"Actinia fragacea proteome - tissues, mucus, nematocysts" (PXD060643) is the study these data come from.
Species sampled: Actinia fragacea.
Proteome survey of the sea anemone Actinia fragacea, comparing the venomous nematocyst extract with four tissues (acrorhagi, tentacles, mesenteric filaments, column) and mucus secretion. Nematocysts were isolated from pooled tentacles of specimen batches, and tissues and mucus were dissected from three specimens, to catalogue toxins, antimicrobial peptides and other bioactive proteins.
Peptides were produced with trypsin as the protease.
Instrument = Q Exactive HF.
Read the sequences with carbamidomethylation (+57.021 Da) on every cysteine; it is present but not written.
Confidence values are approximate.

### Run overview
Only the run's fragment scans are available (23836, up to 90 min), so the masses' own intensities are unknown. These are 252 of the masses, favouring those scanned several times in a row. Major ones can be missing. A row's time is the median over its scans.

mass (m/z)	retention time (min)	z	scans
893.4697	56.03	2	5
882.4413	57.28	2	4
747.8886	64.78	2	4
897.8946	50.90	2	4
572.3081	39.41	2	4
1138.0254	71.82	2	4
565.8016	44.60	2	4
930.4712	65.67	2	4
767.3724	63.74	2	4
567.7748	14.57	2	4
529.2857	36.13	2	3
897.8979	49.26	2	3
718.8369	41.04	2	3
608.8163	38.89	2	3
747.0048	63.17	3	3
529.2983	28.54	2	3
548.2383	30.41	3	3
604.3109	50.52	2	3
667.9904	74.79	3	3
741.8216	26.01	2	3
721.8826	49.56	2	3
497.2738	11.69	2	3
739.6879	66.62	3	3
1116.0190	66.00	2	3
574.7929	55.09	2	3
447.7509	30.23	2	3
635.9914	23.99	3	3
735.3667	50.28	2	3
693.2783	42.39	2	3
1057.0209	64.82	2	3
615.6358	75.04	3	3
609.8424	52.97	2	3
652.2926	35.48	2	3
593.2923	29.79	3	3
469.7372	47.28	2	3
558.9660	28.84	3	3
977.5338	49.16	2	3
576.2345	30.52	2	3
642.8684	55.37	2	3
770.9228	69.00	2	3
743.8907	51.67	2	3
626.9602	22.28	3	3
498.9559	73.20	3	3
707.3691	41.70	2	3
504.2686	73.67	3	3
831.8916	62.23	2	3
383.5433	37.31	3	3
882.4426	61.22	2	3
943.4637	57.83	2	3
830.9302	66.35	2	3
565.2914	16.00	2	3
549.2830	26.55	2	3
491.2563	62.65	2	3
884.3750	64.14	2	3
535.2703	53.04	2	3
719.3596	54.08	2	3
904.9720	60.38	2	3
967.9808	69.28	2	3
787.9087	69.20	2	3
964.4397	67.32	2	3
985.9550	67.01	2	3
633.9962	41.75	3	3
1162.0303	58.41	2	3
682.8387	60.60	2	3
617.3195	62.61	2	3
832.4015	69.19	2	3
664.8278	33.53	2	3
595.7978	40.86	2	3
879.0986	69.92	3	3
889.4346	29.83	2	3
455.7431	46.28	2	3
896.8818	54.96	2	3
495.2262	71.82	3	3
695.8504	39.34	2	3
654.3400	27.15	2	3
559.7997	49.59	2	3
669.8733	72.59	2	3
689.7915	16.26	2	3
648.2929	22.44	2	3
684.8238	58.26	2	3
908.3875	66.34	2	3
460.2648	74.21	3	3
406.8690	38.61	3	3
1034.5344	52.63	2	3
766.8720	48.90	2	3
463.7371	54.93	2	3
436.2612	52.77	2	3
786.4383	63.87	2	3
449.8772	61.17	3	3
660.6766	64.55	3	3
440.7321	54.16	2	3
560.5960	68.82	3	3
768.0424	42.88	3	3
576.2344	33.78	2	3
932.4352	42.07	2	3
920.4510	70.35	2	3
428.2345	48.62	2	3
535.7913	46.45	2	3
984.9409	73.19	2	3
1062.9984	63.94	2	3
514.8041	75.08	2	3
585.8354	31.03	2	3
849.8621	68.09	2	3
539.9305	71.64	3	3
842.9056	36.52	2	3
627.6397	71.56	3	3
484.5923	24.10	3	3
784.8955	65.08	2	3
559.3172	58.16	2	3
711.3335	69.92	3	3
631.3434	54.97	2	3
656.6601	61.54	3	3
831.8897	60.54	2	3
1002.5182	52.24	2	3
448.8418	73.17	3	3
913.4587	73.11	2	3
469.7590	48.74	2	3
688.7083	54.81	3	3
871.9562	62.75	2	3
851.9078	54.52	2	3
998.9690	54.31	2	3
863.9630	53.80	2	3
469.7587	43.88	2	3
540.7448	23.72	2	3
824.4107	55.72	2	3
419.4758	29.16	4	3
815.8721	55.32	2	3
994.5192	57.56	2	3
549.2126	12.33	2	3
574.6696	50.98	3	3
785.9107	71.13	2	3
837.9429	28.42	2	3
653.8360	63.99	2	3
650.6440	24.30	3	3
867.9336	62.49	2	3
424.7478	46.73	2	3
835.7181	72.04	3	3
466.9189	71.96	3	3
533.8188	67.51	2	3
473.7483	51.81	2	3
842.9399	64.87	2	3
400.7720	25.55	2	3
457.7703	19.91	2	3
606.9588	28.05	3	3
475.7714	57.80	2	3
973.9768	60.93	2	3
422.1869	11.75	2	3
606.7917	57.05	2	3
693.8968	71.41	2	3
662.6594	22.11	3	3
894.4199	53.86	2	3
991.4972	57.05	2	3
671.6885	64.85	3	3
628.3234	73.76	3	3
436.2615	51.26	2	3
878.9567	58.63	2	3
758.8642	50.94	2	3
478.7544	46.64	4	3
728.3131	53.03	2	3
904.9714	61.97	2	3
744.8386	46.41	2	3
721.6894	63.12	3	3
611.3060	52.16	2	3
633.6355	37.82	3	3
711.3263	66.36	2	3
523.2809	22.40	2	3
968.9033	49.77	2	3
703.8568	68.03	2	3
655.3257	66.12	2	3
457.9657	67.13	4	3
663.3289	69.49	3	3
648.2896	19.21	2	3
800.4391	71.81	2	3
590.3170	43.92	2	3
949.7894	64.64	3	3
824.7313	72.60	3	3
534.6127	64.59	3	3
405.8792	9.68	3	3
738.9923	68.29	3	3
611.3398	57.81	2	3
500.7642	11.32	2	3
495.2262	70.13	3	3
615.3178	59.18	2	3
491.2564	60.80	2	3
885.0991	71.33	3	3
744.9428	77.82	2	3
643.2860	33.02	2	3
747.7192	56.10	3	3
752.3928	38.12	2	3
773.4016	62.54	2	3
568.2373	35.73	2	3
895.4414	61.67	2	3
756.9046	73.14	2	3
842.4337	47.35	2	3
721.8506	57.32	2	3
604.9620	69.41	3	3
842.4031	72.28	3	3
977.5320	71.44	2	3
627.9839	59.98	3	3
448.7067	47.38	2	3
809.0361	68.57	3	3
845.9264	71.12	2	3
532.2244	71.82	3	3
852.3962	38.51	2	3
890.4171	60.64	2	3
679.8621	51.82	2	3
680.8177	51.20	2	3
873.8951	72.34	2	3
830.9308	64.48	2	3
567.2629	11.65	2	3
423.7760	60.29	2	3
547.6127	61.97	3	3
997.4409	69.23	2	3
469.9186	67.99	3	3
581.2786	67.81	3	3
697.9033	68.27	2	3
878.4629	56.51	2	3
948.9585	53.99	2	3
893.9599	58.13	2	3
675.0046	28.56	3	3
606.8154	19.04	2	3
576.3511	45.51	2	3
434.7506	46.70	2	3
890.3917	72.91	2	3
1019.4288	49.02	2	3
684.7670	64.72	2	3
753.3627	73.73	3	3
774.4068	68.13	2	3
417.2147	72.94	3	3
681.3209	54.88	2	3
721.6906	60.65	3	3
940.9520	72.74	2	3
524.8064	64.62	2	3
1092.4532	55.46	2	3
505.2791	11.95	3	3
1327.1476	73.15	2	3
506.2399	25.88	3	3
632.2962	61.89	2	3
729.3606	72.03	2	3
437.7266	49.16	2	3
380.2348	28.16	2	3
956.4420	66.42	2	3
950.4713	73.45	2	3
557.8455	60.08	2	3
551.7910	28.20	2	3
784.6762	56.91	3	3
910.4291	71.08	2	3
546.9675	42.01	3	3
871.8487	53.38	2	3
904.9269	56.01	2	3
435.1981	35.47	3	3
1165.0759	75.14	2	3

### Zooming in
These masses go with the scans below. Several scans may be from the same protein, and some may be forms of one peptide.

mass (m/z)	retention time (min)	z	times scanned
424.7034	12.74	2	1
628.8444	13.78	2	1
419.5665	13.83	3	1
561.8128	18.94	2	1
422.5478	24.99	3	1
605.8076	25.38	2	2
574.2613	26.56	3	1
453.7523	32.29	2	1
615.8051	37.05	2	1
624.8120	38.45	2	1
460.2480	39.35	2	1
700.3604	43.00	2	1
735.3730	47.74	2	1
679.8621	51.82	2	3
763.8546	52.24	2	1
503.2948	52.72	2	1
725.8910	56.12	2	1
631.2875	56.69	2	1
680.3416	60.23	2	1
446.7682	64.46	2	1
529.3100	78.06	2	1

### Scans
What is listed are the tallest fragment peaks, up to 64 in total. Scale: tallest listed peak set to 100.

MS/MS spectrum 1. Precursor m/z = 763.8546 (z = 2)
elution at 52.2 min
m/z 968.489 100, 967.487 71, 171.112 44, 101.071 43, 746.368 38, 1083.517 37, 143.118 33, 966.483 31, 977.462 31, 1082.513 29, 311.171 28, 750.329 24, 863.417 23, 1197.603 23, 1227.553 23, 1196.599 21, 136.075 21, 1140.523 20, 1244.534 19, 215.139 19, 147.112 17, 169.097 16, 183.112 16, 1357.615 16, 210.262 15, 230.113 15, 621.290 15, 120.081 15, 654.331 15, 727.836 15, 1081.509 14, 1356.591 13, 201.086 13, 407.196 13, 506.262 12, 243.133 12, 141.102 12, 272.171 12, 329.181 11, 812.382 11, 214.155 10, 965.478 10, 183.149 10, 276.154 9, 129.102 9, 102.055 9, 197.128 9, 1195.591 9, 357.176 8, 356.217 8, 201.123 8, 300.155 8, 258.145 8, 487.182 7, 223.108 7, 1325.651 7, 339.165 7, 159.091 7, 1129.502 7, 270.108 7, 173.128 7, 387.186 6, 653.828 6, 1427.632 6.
ID: VAESYNLEDVMEK - confident
Peak assignments: 147.112 (y1); 276.154 (y2); 407.196 (y3); 506.262 (y4); 621.290 (y5); 750.329 (y6); 863.417 (y7); 977.462 (y8); 1140.523 (y9); 1227.553 (y10); 1356.591 (y11); 1427.632 (y12); 171.112 (b2); 300.155 (b3); 387.186 (b4); 129.102 (y1-H2O); 258.145 (y2-H2O); 143.118 (a2); 339.165 (int NLE-H2O); 357.176 (int NLE); 102.055 (Imm-E); 136.075 (Imm-Y)

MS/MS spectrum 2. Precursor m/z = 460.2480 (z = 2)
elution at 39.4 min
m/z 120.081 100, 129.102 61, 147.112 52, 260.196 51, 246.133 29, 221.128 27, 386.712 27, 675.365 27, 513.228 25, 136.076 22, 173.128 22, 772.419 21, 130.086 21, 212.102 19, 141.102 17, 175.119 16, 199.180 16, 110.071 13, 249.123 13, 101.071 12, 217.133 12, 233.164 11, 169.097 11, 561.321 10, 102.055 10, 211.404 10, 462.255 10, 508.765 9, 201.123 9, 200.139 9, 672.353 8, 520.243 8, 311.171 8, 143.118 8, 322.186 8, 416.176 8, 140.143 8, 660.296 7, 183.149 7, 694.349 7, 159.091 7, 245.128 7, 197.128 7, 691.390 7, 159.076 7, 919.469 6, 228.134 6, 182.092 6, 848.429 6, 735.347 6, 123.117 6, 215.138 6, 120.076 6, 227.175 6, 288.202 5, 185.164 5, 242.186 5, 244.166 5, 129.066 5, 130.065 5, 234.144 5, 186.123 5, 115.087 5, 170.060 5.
ID: FPNVSDIK - confident
Peak assignments: 147.112 (y1); 260.196 (y2); 462.255 (y4); 561.321 (y5); 675.365 (y6); 772.419 (y7); 386.712 (y7++); 245.128 (b2); 660.296 (b6); 129.102 (y1-H2O); 130.086 (y1-NH3); 242.186 (y2-H2O); 217.133 (a2); 311.171 (int PNV); 416.176 (int NVSD); 513.228 (int PNVSD); 120.081 (Imm-F)

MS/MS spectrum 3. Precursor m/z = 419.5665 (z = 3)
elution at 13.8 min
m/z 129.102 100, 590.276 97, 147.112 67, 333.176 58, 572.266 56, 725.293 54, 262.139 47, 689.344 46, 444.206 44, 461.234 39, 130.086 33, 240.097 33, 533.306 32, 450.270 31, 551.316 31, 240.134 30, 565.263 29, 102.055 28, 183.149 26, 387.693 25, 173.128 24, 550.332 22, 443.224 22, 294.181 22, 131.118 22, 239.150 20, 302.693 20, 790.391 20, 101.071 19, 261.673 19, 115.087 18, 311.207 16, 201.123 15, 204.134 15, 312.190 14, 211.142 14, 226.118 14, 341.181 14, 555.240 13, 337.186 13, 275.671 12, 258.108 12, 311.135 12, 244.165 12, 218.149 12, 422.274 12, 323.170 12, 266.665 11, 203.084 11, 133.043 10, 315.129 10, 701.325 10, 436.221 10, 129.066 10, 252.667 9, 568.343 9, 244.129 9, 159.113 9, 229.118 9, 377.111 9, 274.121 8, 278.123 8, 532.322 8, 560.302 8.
ID: QKPLTVEQADK - confident
Peak assignments: 147.112 (y1); 262.139 (y2); 333.176 (y3); 461.234 (y4); 590.276 (y5); 689.344 (y6); 790.391 (y7); 568.343 (b5); 129.102 (y1-H2O); 130.086 (y1-NH3); 244.129 (y2-H2O); 443.224 (y4-H2O); 444.206 (y4-NH3); 572.266 (y5-H2O); 239.150 (b2-H2O); 240.134 (b2-NH3); 337.186 (b3-NH3); 450.270 (b4-NH3); 550.332 (b5-H2O); 551.316 (b5-NH3); 275.671 (b5-H2O++); 101.071 (a1); 173.128 (int TV-CO); 183.149 (int PL-CO); 201.123 (int TV); 211.142 (int PL); 229.118 (int VE); 240.097 (int EQ-H2O); 258.108 (int EQ); 294.181 (int PLT-H2O); 312.190 (int PLT); 315.129 (int QAD); 102.055 (Imm-E)

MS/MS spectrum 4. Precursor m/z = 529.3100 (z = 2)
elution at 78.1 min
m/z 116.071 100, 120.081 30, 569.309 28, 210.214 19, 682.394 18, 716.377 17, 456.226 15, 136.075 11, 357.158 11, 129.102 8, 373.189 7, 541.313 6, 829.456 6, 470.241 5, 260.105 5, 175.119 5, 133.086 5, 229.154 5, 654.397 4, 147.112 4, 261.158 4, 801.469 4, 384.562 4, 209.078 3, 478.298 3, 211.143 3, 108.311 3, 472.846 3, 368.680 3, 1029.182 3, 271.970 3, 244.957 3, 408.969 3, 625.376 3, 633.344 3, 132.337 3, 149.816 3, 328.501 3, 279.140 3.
ID: IPVCVLFLP - confident
Peak assignments: 116.071 (y1); 229.154 (y2); 211.143 (b2); 470.241 (b4); 569.309 (b5); 682.394 (b6); 829.456 (b7); 541.313 (a5); 654.397 (a6); 801.469 (a7); 260.105 (int VC); 261.158 (int LF); 357.158 (int PVC); 373.189 (int CVL); 456.226 (int PVCV); 716.377 (int PVCVLF); 120.081 (Imm-F)

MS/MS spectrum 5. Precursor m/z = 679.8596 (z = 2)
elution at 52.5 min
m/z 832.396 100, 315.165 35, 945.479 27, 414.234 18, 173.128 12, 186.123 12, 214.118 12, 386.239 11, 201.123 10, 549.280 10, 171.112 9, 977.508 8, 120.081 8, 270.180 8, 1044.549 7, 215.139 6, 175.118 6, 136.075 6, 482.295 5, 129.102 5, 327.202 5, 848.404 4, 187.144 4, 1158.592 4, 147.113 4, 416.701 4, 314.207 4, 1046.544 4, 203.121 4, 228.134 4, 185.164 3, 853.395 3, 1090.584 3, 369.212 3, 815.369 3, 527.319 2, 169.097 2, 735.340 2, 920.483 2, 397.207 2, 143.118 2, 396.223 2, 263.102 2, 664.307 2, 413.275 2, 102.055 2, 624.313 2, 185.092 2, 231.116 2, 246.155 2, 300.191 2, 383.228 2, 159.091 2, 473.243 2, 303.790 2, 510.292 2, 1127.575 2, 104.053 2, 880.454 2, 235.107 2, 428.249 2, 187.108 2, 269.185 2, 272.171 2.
ID: SLNVLPADCLTR - confident
Peak assignments: 175.118 (y1); 549.280 (y4); 664.307 (y5); 735.340 (y6); 832.396 (y7); 416.701 (y7++); 945.479 (y8); 473.243 (y8++); 1044.549 (y9); 1158.592 (y10); 201.123 (b2); 315.165 (b3); 414.234 (b4); 527.319 (b5); 815.369 (y7-NH3); 396.223 (b4-H2O); 397.207 (b4-NH3); 510.292 (b5-NH3); 173.128 (a2); 386.239 (a4); 169.097 (int PA); 186.123 (int NV-CO); 187.144 (int LT-CO); 214.118 (int NV); 215.139 (int LT); 228.134 (int LN); 327.202 (int LNV)

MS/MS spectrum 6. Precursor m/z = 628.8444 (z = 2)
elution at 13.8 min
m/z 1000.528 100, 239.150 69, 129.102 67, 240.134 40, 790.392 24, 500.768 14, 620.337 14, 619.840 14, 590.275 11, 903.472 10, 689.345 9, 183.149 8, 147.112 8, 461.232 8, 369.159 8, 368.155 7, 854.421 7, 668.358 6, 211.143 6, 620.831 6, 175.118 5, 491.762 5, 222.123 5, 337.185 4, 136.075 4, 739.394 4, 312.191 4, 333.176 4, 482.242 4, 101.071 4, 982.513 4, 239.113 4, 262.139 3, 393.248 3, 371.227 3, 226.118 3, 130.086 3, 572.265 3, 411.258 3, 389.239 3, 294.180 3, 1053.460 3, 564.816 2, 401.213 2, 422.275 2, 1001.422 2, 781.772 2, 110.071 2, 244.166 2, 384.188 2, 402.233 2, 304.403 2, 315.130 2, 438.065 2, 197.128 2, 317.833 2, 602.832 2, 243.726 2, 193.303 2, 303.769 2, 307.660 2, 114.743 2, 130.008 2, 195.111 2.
The same neutral mass as scan 3, in a different charge state and at about the same time. Shared peaks include that scan's y1, y2, y3, y4, y5, y6 and y7.
ID: QKPLTVEQADK - confident
Peak assignments: 147.112 (y1); 262.139 (y2); 333.176 (y3); 461.232 (y4); 590.275 (y5); 689.345 (y6); 790.392 (y7); 903.472 (y8); 1000.528 (y9); 500.768 (y9++); 564.816 (y10++); 129.102 (y1-H2O); 130.086 (y1-NH3); 572.265 (y5-H2O); 982.513 (y9-H2O); 491.762 (y9-H2O++); 239.150 (b2-H2O); 240.134 (b2-NH3); 337.185 (b3-NH3); 101.071 (a1); 619.840 (parent-H2O++); 183.149 (int PL-CO); 211.143 (int PL); 294.180 (int PLT-H2O); 312.191 (int PLT); 315.130 (int QAD); 411.258 (int PLTV); 668.358 (int PLTVEQ); 620.337 (parent-H2O++ M+1)

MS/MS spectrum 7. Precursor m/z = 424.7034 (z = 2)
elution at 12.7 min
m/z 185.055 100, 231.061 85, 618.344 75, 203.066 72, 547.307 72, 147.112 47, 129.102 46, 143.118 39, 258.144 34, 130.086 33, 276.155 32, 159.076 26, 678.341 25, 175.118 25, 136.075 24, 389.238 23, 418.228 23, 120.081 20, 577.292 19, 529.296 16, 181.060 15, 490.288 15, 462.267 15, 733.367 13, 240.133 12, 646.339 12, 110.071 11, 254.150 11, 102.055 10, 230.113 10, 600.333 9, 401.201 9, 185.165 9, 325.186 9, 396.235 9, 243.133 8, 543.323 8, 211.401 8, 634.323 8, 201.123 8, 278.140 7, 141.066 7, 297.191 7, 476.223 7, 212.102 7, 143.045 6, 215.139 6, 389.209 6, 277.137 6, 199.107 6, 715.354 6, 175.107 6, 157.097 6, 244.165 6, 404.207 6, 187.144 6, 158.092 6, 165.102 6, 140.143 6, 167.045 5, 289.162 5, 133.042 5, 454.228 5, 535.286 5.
ID: DDAGTLEK - confident
Peak assignments: 147.112 (y1); 276.155 (y2); 389.238 (y3); 490.288 (y4); 547.307 (y5); 618.344 (y6); 733.367 (y7); 231.061 (b2); 129.102 (y1-H2O); 130.086 (y1-NH3); 258.144 (y2-H2O); 529.296 (y5-H2O); 600.333 (y6-H2O); 715.354 (y7-H2O); 203.066 (a2); 141.066 (int GT-H2O); 159.076 (int GT); 187.144 (int TL-CO); 212.102 (int AGT-H2O); 215.139 (int TL); 230.113 (int AGT); 243.133 (int LE); 401.201 (int GTLE); 102.055 (Imm-E)

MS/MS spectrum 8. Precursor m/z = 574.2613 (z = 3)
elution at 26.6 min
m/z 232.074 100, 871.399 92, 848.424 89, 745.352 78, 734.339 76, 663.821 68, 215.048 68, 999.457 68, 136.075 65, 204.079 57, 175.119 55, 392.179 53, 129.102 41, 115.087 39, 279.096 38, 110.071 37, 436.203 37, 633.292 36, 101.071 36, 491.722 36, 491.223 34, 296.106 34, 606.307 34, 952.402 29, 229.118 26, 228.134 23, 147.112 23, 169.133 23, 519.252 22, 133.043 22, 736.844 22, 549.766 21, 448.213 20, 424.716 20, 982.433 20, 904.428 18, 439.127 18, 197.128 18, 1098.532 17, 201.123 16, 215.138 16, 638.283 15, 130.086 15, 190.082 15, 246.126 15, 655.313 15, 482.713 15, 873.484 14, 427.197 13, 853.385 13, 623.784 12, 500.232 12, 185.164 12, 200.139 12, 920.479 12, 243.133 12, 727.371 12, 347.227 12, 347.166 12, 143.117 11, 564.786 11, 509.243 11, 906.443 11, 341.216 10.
ID: ACYDLVQHTNATGDR - confident
Peak assignments: 175.119 (y1); 347.166 (y3); 448.213 (y4); 519.252 (y5); 633.292 (y6); 734.339 (y7); 871.399 (y8); 436.203 (y8++); 999.457 (y9); 500.232 (y9++); 1098.532 (y10); 549.766 (y10++); 606.307 (y11++); 663.821 (y12++); 745.352 (y13++); 232.074 (b2); 853.385 (y8-H2O); 427.197 (y8-H2O++); 982.433 (y9-NH3); 491.223 (y9-H2O++); 491.722 (y9-NH3++); 655.313 (y12-NH3++); 736.844 (y13-NH3++); 204.079 (a2); 200.139 (int VQ-CO); 201.123 (int DL-CO); 228.134 (int VQ); 229.118 (int DL); 279.096 (int YD); 341.216 (int LVQ); 392.179 (int YDL); 439.127 (int CYD); 101.071 (Imm-Q); 110.071 (Imm-H); 133.043 (Imm-C(cam)); 136.075 (Imm-Y)

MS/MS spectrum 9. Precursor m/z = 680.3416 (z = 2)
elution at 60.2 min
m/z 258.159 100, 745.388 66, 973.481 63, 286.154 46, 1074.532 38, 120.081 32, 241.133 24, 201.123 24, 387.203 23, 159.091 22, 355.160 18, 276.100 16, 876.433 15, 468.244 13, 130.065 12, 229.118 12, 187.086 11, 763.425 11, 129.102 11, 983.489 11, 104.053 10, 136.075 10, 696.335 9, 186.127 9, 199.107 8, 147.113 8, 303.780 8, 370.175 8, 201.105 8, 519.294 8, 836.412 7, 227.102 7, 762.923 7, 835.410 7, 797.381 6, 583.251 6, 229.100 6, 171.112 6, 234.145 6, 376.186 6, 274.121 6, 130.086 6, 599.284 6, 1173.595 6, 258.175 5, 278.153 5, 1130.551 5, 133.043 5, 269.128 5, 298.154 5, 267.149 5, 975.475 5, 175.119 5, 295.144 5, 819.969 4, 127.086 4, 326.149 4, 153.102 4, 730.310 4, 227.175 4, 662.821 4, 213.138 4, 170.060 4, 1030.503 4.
ID: WVTPMPEQIMK - confident
Peak assignments: 147.113 (y1); 278.153 (y2); 519.294 (y4); 745.388 (y6); 876.433 (y7); 973.481 (y8); 1074.532 (y9); 1173.595 (y10); 286.154 (b2); 387.203 (b3); 129.102 (y1-H2O); 130.086 (y1-NH3); 258.159 (a2); 171.112 (int TP-CO); 199.107 (int TP); 201.105 (int PM-CO); 201.123 (int VT); 227.102 (int PE); 229.100 (int PM); 355.160 (int PEQ); 468.244 (int PEQI); 583.251 (int PMPEQ); 599.284 (int PEQIM); 696.335 (int PMPEQI); 104.053 (Imm-M); 159.091 (Imm-W)

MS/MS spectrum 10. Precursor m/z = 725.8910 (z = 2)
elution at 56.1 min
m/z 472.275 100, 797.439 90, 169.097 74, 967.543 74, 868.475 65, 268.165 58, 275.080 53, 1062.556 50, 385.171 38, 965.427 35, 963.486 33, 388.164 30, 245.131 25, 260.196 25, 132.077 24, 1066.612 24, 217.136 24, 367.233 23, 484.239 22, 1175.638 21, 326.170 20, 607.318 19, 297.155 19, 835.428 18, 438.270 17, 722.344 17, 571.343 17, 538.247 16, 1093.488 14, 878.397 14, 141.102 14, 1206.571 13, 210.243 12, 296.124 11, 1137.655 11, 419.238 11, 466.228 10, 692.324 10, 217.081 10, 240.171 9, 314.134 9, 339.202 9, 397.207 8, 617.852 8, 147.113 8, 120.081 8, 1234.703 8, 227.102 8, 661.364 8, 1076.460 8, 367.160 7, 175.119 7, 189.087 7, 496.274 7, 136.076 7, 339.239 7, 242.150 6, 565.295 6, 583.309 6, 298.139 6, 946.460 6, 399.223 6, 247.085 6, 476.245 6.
ID: DTPAVVAPEVPDIK - confident
Peak assignments: 147.113 (y1); 260.196 (y2); 472.275 (y4); 571.343 (y5); 797.439 (y7); 399.223 (y7++); 868.475 (y8); 967.543 (y9); 1066.612 (y10); 1137.655 (y11); 1234.703 (y12); 617.852 (y12++); 217.081 (b2); 314.134 (b3); 385.171 (b4); 484.239 (b5); 583.309 (b6); 296.124 (b3-H2O); 367.160 (b4-H2O); 466.228 (b5-H2O); 565.295 (b6-H2O); 189.087 (a2); 141.102 (int PA-CO); 169.097 (int PA); 227.102 (int PE); 268.165 (int PAV); 298.139 (int APE); 326.170 (int PEV); 367.233 (int PAVV); 397.207 (int VAPE); 438.270 (int PAVVA); 538.247 (int PEVPD)

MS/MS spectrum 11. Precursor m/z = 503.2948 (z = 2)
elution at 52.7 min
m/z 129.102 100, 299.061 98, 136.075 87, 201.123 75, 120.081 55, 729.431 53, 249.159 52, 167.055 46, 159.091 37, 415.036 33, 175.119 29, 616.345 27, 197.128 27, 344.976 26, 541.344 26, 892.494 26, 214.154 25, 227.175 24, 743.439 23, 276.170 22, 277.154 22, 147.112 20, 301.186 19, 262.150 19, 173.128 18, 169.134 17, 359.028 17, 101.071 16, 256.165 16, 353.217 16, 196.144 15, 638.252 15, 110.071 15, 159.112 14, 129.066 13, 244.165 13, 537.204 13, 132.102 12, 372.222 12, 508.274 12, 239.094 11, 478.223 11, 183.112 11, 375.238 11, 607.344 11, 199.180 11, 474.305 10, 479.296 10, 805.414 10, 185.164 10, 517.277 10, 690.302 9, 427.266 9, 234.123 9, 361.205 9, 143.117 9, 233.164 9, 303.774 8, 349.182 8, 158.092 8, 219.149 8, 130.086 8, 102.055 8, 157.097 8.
ID: IYLIMAGPK - confident
Peak assignments: 147.112 (y1); 244.165 (y2); 301.186 (y3); 372.222 (y4); 616.345 (y6); 729.431 (y7); 892.494 (y8); 277.154 (b2); 129.102 (y1-H2O); 130.086 (y1-NH3); 249.159 (a2); 136.075 (Imm-Y)

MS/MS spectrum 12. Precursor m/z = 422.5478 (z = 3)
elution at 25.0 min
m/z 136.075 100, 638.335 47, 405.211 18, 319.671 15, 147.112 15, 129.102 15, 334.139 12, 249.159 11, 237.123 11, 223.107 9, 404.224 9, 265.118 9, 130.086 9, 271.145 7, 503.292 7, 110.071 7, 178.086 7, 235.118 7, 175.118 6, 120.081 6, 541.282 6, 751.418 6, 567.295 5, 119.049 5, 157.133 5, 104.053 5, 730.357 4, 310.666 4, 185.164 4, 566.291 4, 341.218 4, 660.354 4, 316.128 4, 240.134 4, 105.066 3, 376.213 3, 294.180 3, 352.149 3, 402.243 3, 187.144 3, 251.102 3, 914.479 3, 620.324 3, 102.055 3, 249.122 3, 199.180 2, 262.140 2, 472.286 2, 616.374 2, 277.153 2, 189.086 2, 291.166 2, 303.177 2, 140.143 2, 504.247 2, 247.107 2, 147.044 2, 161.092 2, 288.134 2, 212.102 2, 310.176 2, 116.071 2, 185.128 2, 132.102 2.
ID: YSTYLPHTAGR - confident
Peak assignments: 175.118 (y1); 303.177 (y3); 404.224 (y4); 541.282 (y5); 271.145 (y5++); 638.335 (y6); 319.671 (y6++); 751.418 (y7); 376.213 (y7++); 914.479 (y8); 251.102 (b2); 352.149 (b3); 262.140 (y5-H2O++); 620.324 (y6-H2O); 310.666 (y6-H2O++); 334.139 (b3-H2O); 223.107 (a2); 161.092 (int ST-CO); 189.086 (int ST); 235.118 (int PH); 237.123 (int TY-CO); 247.107 (int TY-H2O); 249.159 (int YL-CO); 265.118 (int TY); 277.153 (int YL); 110.071 (Imm-H); 136.075 (Imm-Y)

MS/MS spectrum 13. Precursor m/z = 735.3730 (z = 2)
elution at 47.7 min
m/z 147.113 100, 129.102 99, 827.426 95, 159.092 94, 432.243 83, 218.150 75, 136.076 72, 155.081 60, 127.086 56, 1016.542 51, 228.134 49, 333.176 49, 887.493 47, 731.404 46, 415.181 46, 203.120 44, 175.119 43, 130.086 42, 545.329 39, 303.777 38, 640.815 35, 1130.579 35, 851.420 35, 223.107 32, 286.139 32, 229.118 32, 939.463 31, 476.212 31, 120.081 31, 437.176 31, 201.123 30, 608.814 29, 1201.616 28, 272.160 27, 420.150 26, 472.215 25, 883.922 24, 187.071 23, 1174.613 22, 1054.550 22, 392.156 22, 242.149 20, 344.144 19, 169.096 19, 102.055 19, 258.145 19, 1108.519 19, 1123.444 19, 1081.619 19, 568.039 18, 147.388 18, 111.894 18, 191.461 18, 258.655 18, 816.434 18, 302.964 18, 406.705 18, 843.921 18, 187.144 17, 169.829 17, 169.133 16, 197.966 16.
ID: GPNGQEGVWIVDAK - confident
Peak assignments: 147.113 (y1); 218.150 (y2); 333.176 (y3); 432.243 (y4); 545.329 (y5); 731.404 (y6); 887.493 (y8); 1016.542 (y9); 1201.616 (y11); 155.081 (b2); 129.102 (y1-H2O); 130.086 (y1-NH3); 201.123 (y2-NH3); 437.176 (b5-NH3); 127.086 (a2); 286.139 (int EGV); 472.215 (int EGVW); 102.055 (Imm-E); 159.092 (Imm-W)

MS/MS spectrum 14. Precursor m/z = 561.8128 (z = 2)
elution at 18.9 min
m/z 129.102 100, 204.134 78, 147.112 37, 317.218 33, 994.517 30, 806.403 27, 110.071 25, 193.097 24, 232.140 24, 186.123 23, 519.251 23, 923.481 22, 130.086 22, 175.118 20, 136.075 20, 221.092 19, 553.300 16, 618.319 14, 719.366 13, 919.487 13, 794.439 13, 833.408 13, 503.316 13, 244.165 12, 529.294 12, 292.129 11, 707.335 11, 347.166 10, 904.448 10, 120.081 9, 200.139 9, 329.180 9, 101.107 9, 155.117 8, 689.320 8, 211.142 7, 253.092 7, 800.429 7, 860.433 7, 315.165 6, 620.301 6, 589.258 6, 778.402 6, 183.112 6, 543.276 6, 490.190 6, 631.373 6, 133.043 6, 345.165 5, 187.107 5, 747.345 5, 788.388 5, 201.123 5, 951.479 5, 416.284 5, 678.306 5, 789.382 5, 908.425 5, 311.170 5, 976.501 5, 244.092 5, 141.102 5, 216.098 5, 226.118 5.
ID: KAEYQSVLGK - confident
Peak assignments: 147.112 (y1); 204.134 (y2); 317.218 (y3); 416.284 (y4); 503.316 (y5); 631.373 (y6); 794.439 (y7); 923.481 (y8); 994.517 (y9); 200.139 (b2); 329.180 (b3); 620.301 (b5); 707.335 (b6); 806.403 (b7); 919.487 (b8); 976.501 (b9); 129.102 (y1-H2O); 130.086 (y1-NH3); 186.123 (y2-H2O); 187.107 (y2-NH3); 183.112 (b2-NH3); 311.170 (b3-H2O); 689.320 (b6-H2O); 345.165 (b6-H2O++); 788.388 (b7-H2O); 789.382 (b7-NH3); 101.107 (a1); 778.402 (a7); 553.300 (parent-NH3++); 216.098 (int QS); 292.129 (int YQ); 315.165 (int QSV); 136.075 (Imm-Y)

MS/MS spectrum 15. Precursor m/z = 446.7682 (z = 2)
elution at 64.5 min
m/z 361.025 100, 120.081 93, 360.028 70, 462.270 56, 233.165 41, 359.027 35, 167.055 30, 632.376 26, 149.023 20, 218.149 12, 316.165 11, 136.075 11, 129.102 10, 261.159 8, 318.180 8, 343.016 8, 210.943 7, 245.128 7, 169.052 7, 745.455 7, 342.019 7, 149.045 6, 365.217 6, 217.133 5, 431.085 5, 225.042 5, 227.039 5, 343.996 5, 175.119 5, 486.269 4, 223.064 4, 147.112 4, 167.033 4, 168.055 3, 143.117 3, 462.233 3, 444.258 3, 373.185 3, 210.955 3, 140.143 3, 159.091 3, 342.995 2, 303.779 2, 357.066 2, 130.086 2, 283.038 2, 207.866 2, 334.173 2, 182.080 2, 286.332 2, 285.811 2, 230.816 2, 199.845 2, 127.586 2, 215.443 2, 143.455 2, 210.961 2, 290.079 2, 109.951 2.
ID: FLGIPFAK - confident
Peak assignments: 147.112 (y1); 218.149 (y2); 365.217 (y3); 462.270 (y4); 632.376 (y6); 745.455 (y7); 261.159 (b2); 318.180 (b3); 129.102 (y1-H2O); 130.086 (y1-NH3); 444.258 (y4-H2O); 233.165 (a2); 316.165 (int PFA); 120.081 (Imm-F)

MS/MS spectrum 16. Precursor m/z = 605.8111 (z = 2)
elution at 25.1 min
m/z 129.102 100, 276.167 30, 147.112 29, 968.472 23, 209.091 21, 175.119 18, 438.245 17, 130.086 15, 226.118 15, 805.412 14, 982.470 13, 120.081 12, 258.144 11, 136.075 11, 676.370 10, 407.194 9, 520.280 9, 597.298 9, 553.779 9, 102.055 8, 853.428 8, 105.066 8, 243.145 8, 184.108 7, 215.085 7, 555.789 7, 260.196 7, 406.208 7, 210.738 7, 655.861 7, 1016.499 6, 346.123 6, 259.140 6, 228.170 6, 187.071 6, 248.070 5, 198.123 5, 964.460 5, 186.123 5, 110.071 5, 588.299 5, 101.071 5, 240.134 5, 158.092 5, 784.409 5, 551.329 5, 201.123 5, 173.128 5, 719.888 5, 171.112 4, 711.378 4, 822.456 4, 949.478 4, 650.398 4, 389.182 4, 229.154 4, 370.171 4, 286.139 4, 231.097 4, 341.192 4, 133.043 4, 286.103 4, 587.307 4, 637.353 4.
ID: KGGYAPVEFSR - tentative
Peak assignments: 175.119 (y1); 805.412 (y7); 968.472 (y8); 186.123 (b2); 243.145 (b3); 406.208 (b4); 949.478 (b9); 158.092 (y1-NH3); 226.118 (b3-NH3); 389.182 (b4-NH3); 597.298 (parent-NH3++); 102.055 (Imm-E); 120.081 (Imm-F); 136.075 (Imm-Y)

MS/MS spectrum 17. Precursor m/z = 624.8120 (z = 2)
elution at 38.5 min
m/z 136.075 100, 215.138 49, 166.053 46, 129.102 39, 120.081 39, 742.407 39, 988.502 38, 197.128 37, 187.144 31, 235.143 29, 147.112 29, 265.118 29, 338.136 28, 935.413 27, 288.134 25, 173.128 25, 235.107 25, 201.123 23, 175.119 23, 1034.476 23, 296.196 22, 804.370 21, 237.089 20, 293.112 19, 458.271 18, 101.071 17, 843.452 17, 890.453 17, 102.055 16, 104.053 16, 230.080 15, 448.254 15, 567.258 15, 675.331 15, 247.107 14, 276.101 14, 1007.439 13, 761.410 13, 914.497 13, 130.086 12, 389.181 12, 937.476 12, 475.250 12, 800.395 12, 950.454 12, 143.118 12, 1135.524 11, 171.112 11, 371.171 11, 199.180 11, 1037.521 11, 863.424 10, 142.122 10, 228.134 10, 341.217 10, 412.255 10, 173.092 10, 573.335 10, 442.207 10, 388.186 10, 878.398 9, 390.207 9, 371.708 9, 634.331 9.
ID: ITVMEAENDVK - confident
Peak assignments: 147.112 (y1); 475.250 (y4); 675.331 (y6); 804.370 (y7); 935.413 (y8); 1034.476 (y9); 1135.524 (y10); 215.138 (b2); 129.102 (y1-H2O); 130.086 (y1-NH3); 197.128 (b2-H2O); 296.196 (b3-H2O); 187.144 (a2); 102.055 (Imm-E); 104.053 (Imm-M)

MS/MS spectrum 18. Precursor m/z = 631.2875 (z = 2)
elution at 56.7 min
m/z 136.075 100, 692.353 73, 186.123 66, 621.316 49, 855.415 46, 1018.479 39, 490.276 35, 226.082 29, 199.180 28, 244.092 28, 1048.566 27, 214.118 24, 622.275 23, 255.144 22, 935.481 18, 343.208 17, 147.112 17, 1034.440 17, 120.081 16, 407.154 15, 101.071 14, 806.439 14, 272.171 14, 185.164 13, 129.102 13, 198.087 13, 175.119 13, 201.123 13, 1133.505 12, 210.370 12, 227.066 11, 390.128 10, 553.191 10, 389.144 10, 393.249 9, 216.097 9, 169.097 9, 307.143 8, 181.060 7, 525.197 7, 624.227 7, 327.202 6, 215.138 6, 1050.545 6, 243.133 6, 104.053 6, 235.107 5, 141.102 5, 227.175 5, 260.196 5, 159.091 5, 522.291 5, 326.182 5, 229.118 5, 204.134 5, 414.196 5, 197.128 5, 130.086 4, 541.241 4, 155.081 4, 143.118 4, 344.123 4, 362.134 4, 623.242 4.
ID: QDYYAMFAPR - confident
Peak assignments: 175.119 (y1); 272.171 (y2); 343.208 (y3); 490.276 (y4); 621.316 (y5); 692.353 (y6); 855.415 (y7); 1018.479 (y8); 1133.505 (y9); 244.092 (b2); 407.154 (b3); 255.144 (y2-NH3); 326.182 (y3-NH3); 226.082 (b2-H2O); 227.066 (b2-NH3); 389.144 (b3-H2O); 390.128 (b3-NH3); 553.191 (b4-NH3); 623.242 (b5-H2O); 624.227 (b5-NH3); 101.071 (a1); 216.097 (a2); 622.275 (parent-H2O++); 141.102 (int AP-CO); 169.097 (int AP); 235.107 (int YA); 104.053 (Imm-M); 120.081 (Imm-F); 136.075 (Imm-Y)
Another precursor seems to contribute: NVLEGNIEFVK (2+), giving 147.112 (y1); 214.118 (b2); 327.202 (b3); 393.249 (y3); 522.291 (y4); 806.439 (y7); 935.481 (y8); 1048.566 (y9)

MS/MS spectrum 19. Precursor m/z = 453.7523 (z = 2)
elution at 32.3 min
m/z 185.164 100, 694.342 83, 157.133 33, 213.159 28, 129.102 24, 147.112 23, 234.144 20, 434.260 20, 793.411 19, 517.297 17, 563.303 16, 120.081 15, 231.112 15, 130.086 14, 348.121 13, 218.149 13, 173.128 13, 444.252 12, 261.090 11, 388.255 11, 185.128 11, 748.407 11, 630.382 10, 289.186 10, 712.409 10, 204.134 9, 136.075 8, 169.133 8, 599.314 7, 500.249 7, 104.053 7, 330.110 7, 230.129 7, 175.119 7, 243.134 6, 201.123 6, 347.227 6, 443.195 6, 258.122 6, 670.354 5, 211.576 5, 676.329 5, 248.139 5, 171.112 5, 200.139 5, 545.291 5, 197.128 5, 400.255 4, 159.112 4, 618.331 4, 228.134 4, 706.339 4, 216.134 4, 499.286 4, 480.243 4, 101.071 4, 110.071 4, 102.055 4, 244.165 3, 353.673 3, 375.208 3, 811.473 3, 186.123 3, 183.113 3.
ID: LVMESLSK - confident
Peak assignments: 147.112 (y1); 234.144 (y2); 347.227 (y3); 434.260 (y4); 563.303 (y5); 694.342 (y6); 793.411 (y7); 213.159 (b2); 129.102 (y1-H2O); 130.086 (y1-NH3); 216.134 (y2-H2O); 545.291 (y5-H2O); 676.329 (y6-H2O); 185.164 (a2); 173.128 (int SL-CO); 183.113 (int SL-H2O); 201.123 (int SL); 261.090 (int ME); 330.110 (int MES-H2O); 348.121 (int MES); 102.055 (Imm-E); 104.053 (Imm-M)

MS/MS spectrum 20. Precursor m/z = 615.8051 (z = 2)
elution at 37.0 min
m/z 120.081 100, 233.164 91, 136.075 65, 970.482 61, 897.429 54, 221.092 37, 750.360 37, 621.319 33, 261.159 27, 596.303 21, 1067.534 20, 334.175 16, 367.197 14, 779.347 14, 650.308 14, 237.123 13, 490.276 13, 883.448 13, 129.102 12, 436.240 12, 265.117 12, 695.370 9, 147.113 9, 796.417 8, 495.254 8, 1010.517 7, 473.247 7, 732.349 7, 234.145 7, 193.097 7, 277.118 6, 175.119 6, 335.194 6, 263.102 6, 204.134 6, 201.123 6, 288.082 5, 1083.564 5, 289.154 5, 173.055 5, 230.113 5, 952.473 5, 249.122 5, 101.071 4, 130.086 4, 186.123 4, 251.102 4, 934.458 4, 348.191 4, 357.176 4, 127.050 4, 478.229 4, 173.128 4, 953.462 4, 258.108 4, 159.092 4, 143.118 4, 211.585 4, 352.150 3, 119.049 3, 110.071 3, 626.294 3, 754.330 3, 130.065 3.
ID: YGLFEGQTTSK - confident
Peak assignments: 147.113 (y1); 234.145 (y2); 335.194 (y3); 436.240 (y4); 621.319 (y6); 750.360 (y7); 897.429 (y8); 1010.517 (y9); 1067.534 (y10); 221.092 (b2); 334.175 (b3); 129.102 (y1-H2O); 130.086 (y1-NH3); 732.349 (y7-H2O); 193.097 (a2); 230.113 (int QT); 249.122 (int FE-CO); 277.118 (int FE); 101.071 (Imm-Q); 120.081 (Imm-F); 136.075 (Imm-Y)
Another precursor seems to contribute: FLSSTVTQYGK (2+), giving 204.134 (y2); 261.159 (b2); 348.191 (b3); 367.197 (y3); 495.254 (y4); 596.303 (y5); 695.370 (y6); 796.417 (y7); 883.448 (y8); 970.482 (y9); 1083.564 (y10)

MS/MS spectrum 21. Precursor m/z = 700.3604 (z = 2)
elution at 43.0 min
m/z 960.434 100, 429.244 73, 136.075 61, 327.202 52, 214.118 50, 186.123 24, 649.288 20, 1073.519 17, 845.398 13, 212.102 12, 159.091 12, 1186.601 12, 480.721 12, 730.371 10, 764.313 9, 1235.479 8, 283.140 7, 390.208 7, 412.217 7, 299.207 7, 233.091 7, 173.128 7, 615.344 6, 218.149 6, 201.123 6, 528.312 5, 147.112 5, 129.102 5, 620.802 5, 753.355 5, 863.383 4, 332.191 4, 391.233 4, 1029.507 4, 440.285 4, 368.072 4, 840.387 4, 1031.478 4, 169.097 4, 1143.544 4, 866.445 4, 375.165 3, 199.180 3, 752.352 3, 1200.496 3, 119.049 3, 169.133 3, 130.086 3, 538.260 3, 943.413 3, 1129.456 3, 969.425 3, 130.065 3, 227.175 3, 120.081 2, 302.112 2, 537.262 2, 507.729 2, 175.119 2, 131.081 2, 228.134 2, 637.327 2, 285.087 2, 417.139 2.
ID: NVLLPVDGSDQSR - confident
Peak assignments: 175.119 (y1); 390.208 (y3); 649.288 (y6); 764.313 (y7); 863.383 (y8); 960.434 (y9); 480.721 (y9++); 1073.519 (y10); 537.262 (y10++); 1186.601 (y11); 214.118 (b2); 327.202 (b3); 440.285 (b4); 943.413 (y9-NH3); 186.123 (a2); 299.207 (a3); 199.180 (int LL-CO); 227.175 (int LL)

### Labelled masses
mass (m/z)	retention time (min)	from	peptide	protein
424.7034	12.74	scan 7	DDAGTLEK	Cdc42 homolog (A0A6P8IQH7)
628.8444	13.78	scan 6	QKPLTVEQADK	Cdc42 homolog (A0A6P8IQH7)
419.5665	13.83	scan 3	QKPLTVEQADK	Cdc42 homolog (A0A6P8IQH7)
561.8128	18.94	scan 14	KAEYQSVLGK	Glycine--tRNA ligase (A0A6P8H396)
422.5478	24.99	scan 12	YSTYLPHTAGR	40S ribosomal protein S5 (A0A6P8J4M8)
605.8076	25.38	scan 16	KGGYAPVEFSR (uncertain)	NADH dehydrogenase [ubiquinone] 1 alpha subcomplex subunit 13 (A0A6P8IF53), if the peptide is right
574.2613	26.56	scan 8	ACYDLVQHTNATGDR	Glycine--tRNA ligase (A0A6P8H396)
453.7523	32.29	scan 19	LVMESLSK	Glycine--tRNA ligase (A0A6P8H396)
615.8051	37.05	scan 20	YGLFEGQTTSK	Glycine--tRNA ligase (A0A6P8H396)
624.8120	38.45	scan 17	ITVMEAENDVK	Ran-binding protein 3-like isoform X1 (A0A6P8HMP9)
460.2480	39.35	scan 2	FPNVSDIK	Glycine--tRNA ligase (A0A6P8H396)
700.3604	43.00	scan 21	NVLLPVDGSDQSR	Uncharacterized protein LOC116300486 (A0A6P8IAN3)
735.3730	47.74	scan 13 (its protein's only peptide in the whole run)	GPNGQEGVWIVDAK	Sterol carrier protein 2 (A0A6P8IMF4) (rests on one peptide)
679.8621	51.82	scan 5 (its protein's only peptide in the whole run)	SLNVLPADCLTR	Cysteine--tRNA ligase, cytoplasmic (A0A6P8HY84) (rests on one peptide)
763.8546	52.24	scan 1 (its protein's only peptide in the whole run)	VAESYNLEDVMEK	Kelch-like protein 12 isoform X1 (A0A6P8HWP1) (rests on one peptide)
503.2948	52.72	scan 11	IYLIMAGPK	Ran-binding protein 3-like isoform X1 (A0A6P8HMP9)
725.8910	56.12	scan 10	DTPAVVAPEVPDIK	40S ribosomal protein S5 (A0A6P8J4M8)
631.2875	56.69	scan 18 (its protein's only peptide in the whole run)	QDYYAMFAPR	Paxillin-like isoform X1 (A0A6P8J055) (rests on one peptide)
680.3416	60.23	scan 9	WVTPMPEQIMK	NADH dehydrogenase [ubiquinone] 1 alpha subcomplex subunit 13 (A0A6P8IF53)
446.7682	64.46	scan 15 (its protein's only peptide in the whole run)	FLGIPFAK	Uncharacterized protein LOC116305862 (A0A6P8IX77) (rests on one peptide)
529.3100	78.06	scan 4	IPVCVLFLP	Uncharacterized protein LOC116300486 (A0A6P8IAN3)

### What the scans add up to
- Scans 2, 8, 14, 19 and 20: 5 peptides of Glycine--tRNA ligase (LOC116287542, A0A6P8H396, Actinia tenebrosa). These scans cover residues 240-249, 369-376, 469-483, 518-525 and 633-643 of its 643 residues.
- Scans 3, 6 and 7: 2 peptides of Cdc42 homolog (LOC116303859, A0A6P8IQH7, Actinia tenebrosa). These scans cover residues 121-128 and 134-144 of its 191 residues.
- Scans 4 and 21: 2 peptides of Uncharacterized protein LOC116300486 (LOC116300486, A0A6P8IAN3, Actinia tenebrosa). These scans cover residues 7-19 and 151-159 of its 159 residues.
- Scans 10 and 12: 2 peptides of 40S ribosomal protein S5 (LOC116308666, A0A6P8J4M8, Actinia tenebrosa). These scans cover residues 30-43 and 70-80 of its 229 residues.
- Scans 11 and 17: 2 peptides of Ran-binding protein 3-like isoform X1 (LOC116290936, A0A6P8HMP9, Actinia tenebrosa). These scans cover residues 403-422 of its 511 residues.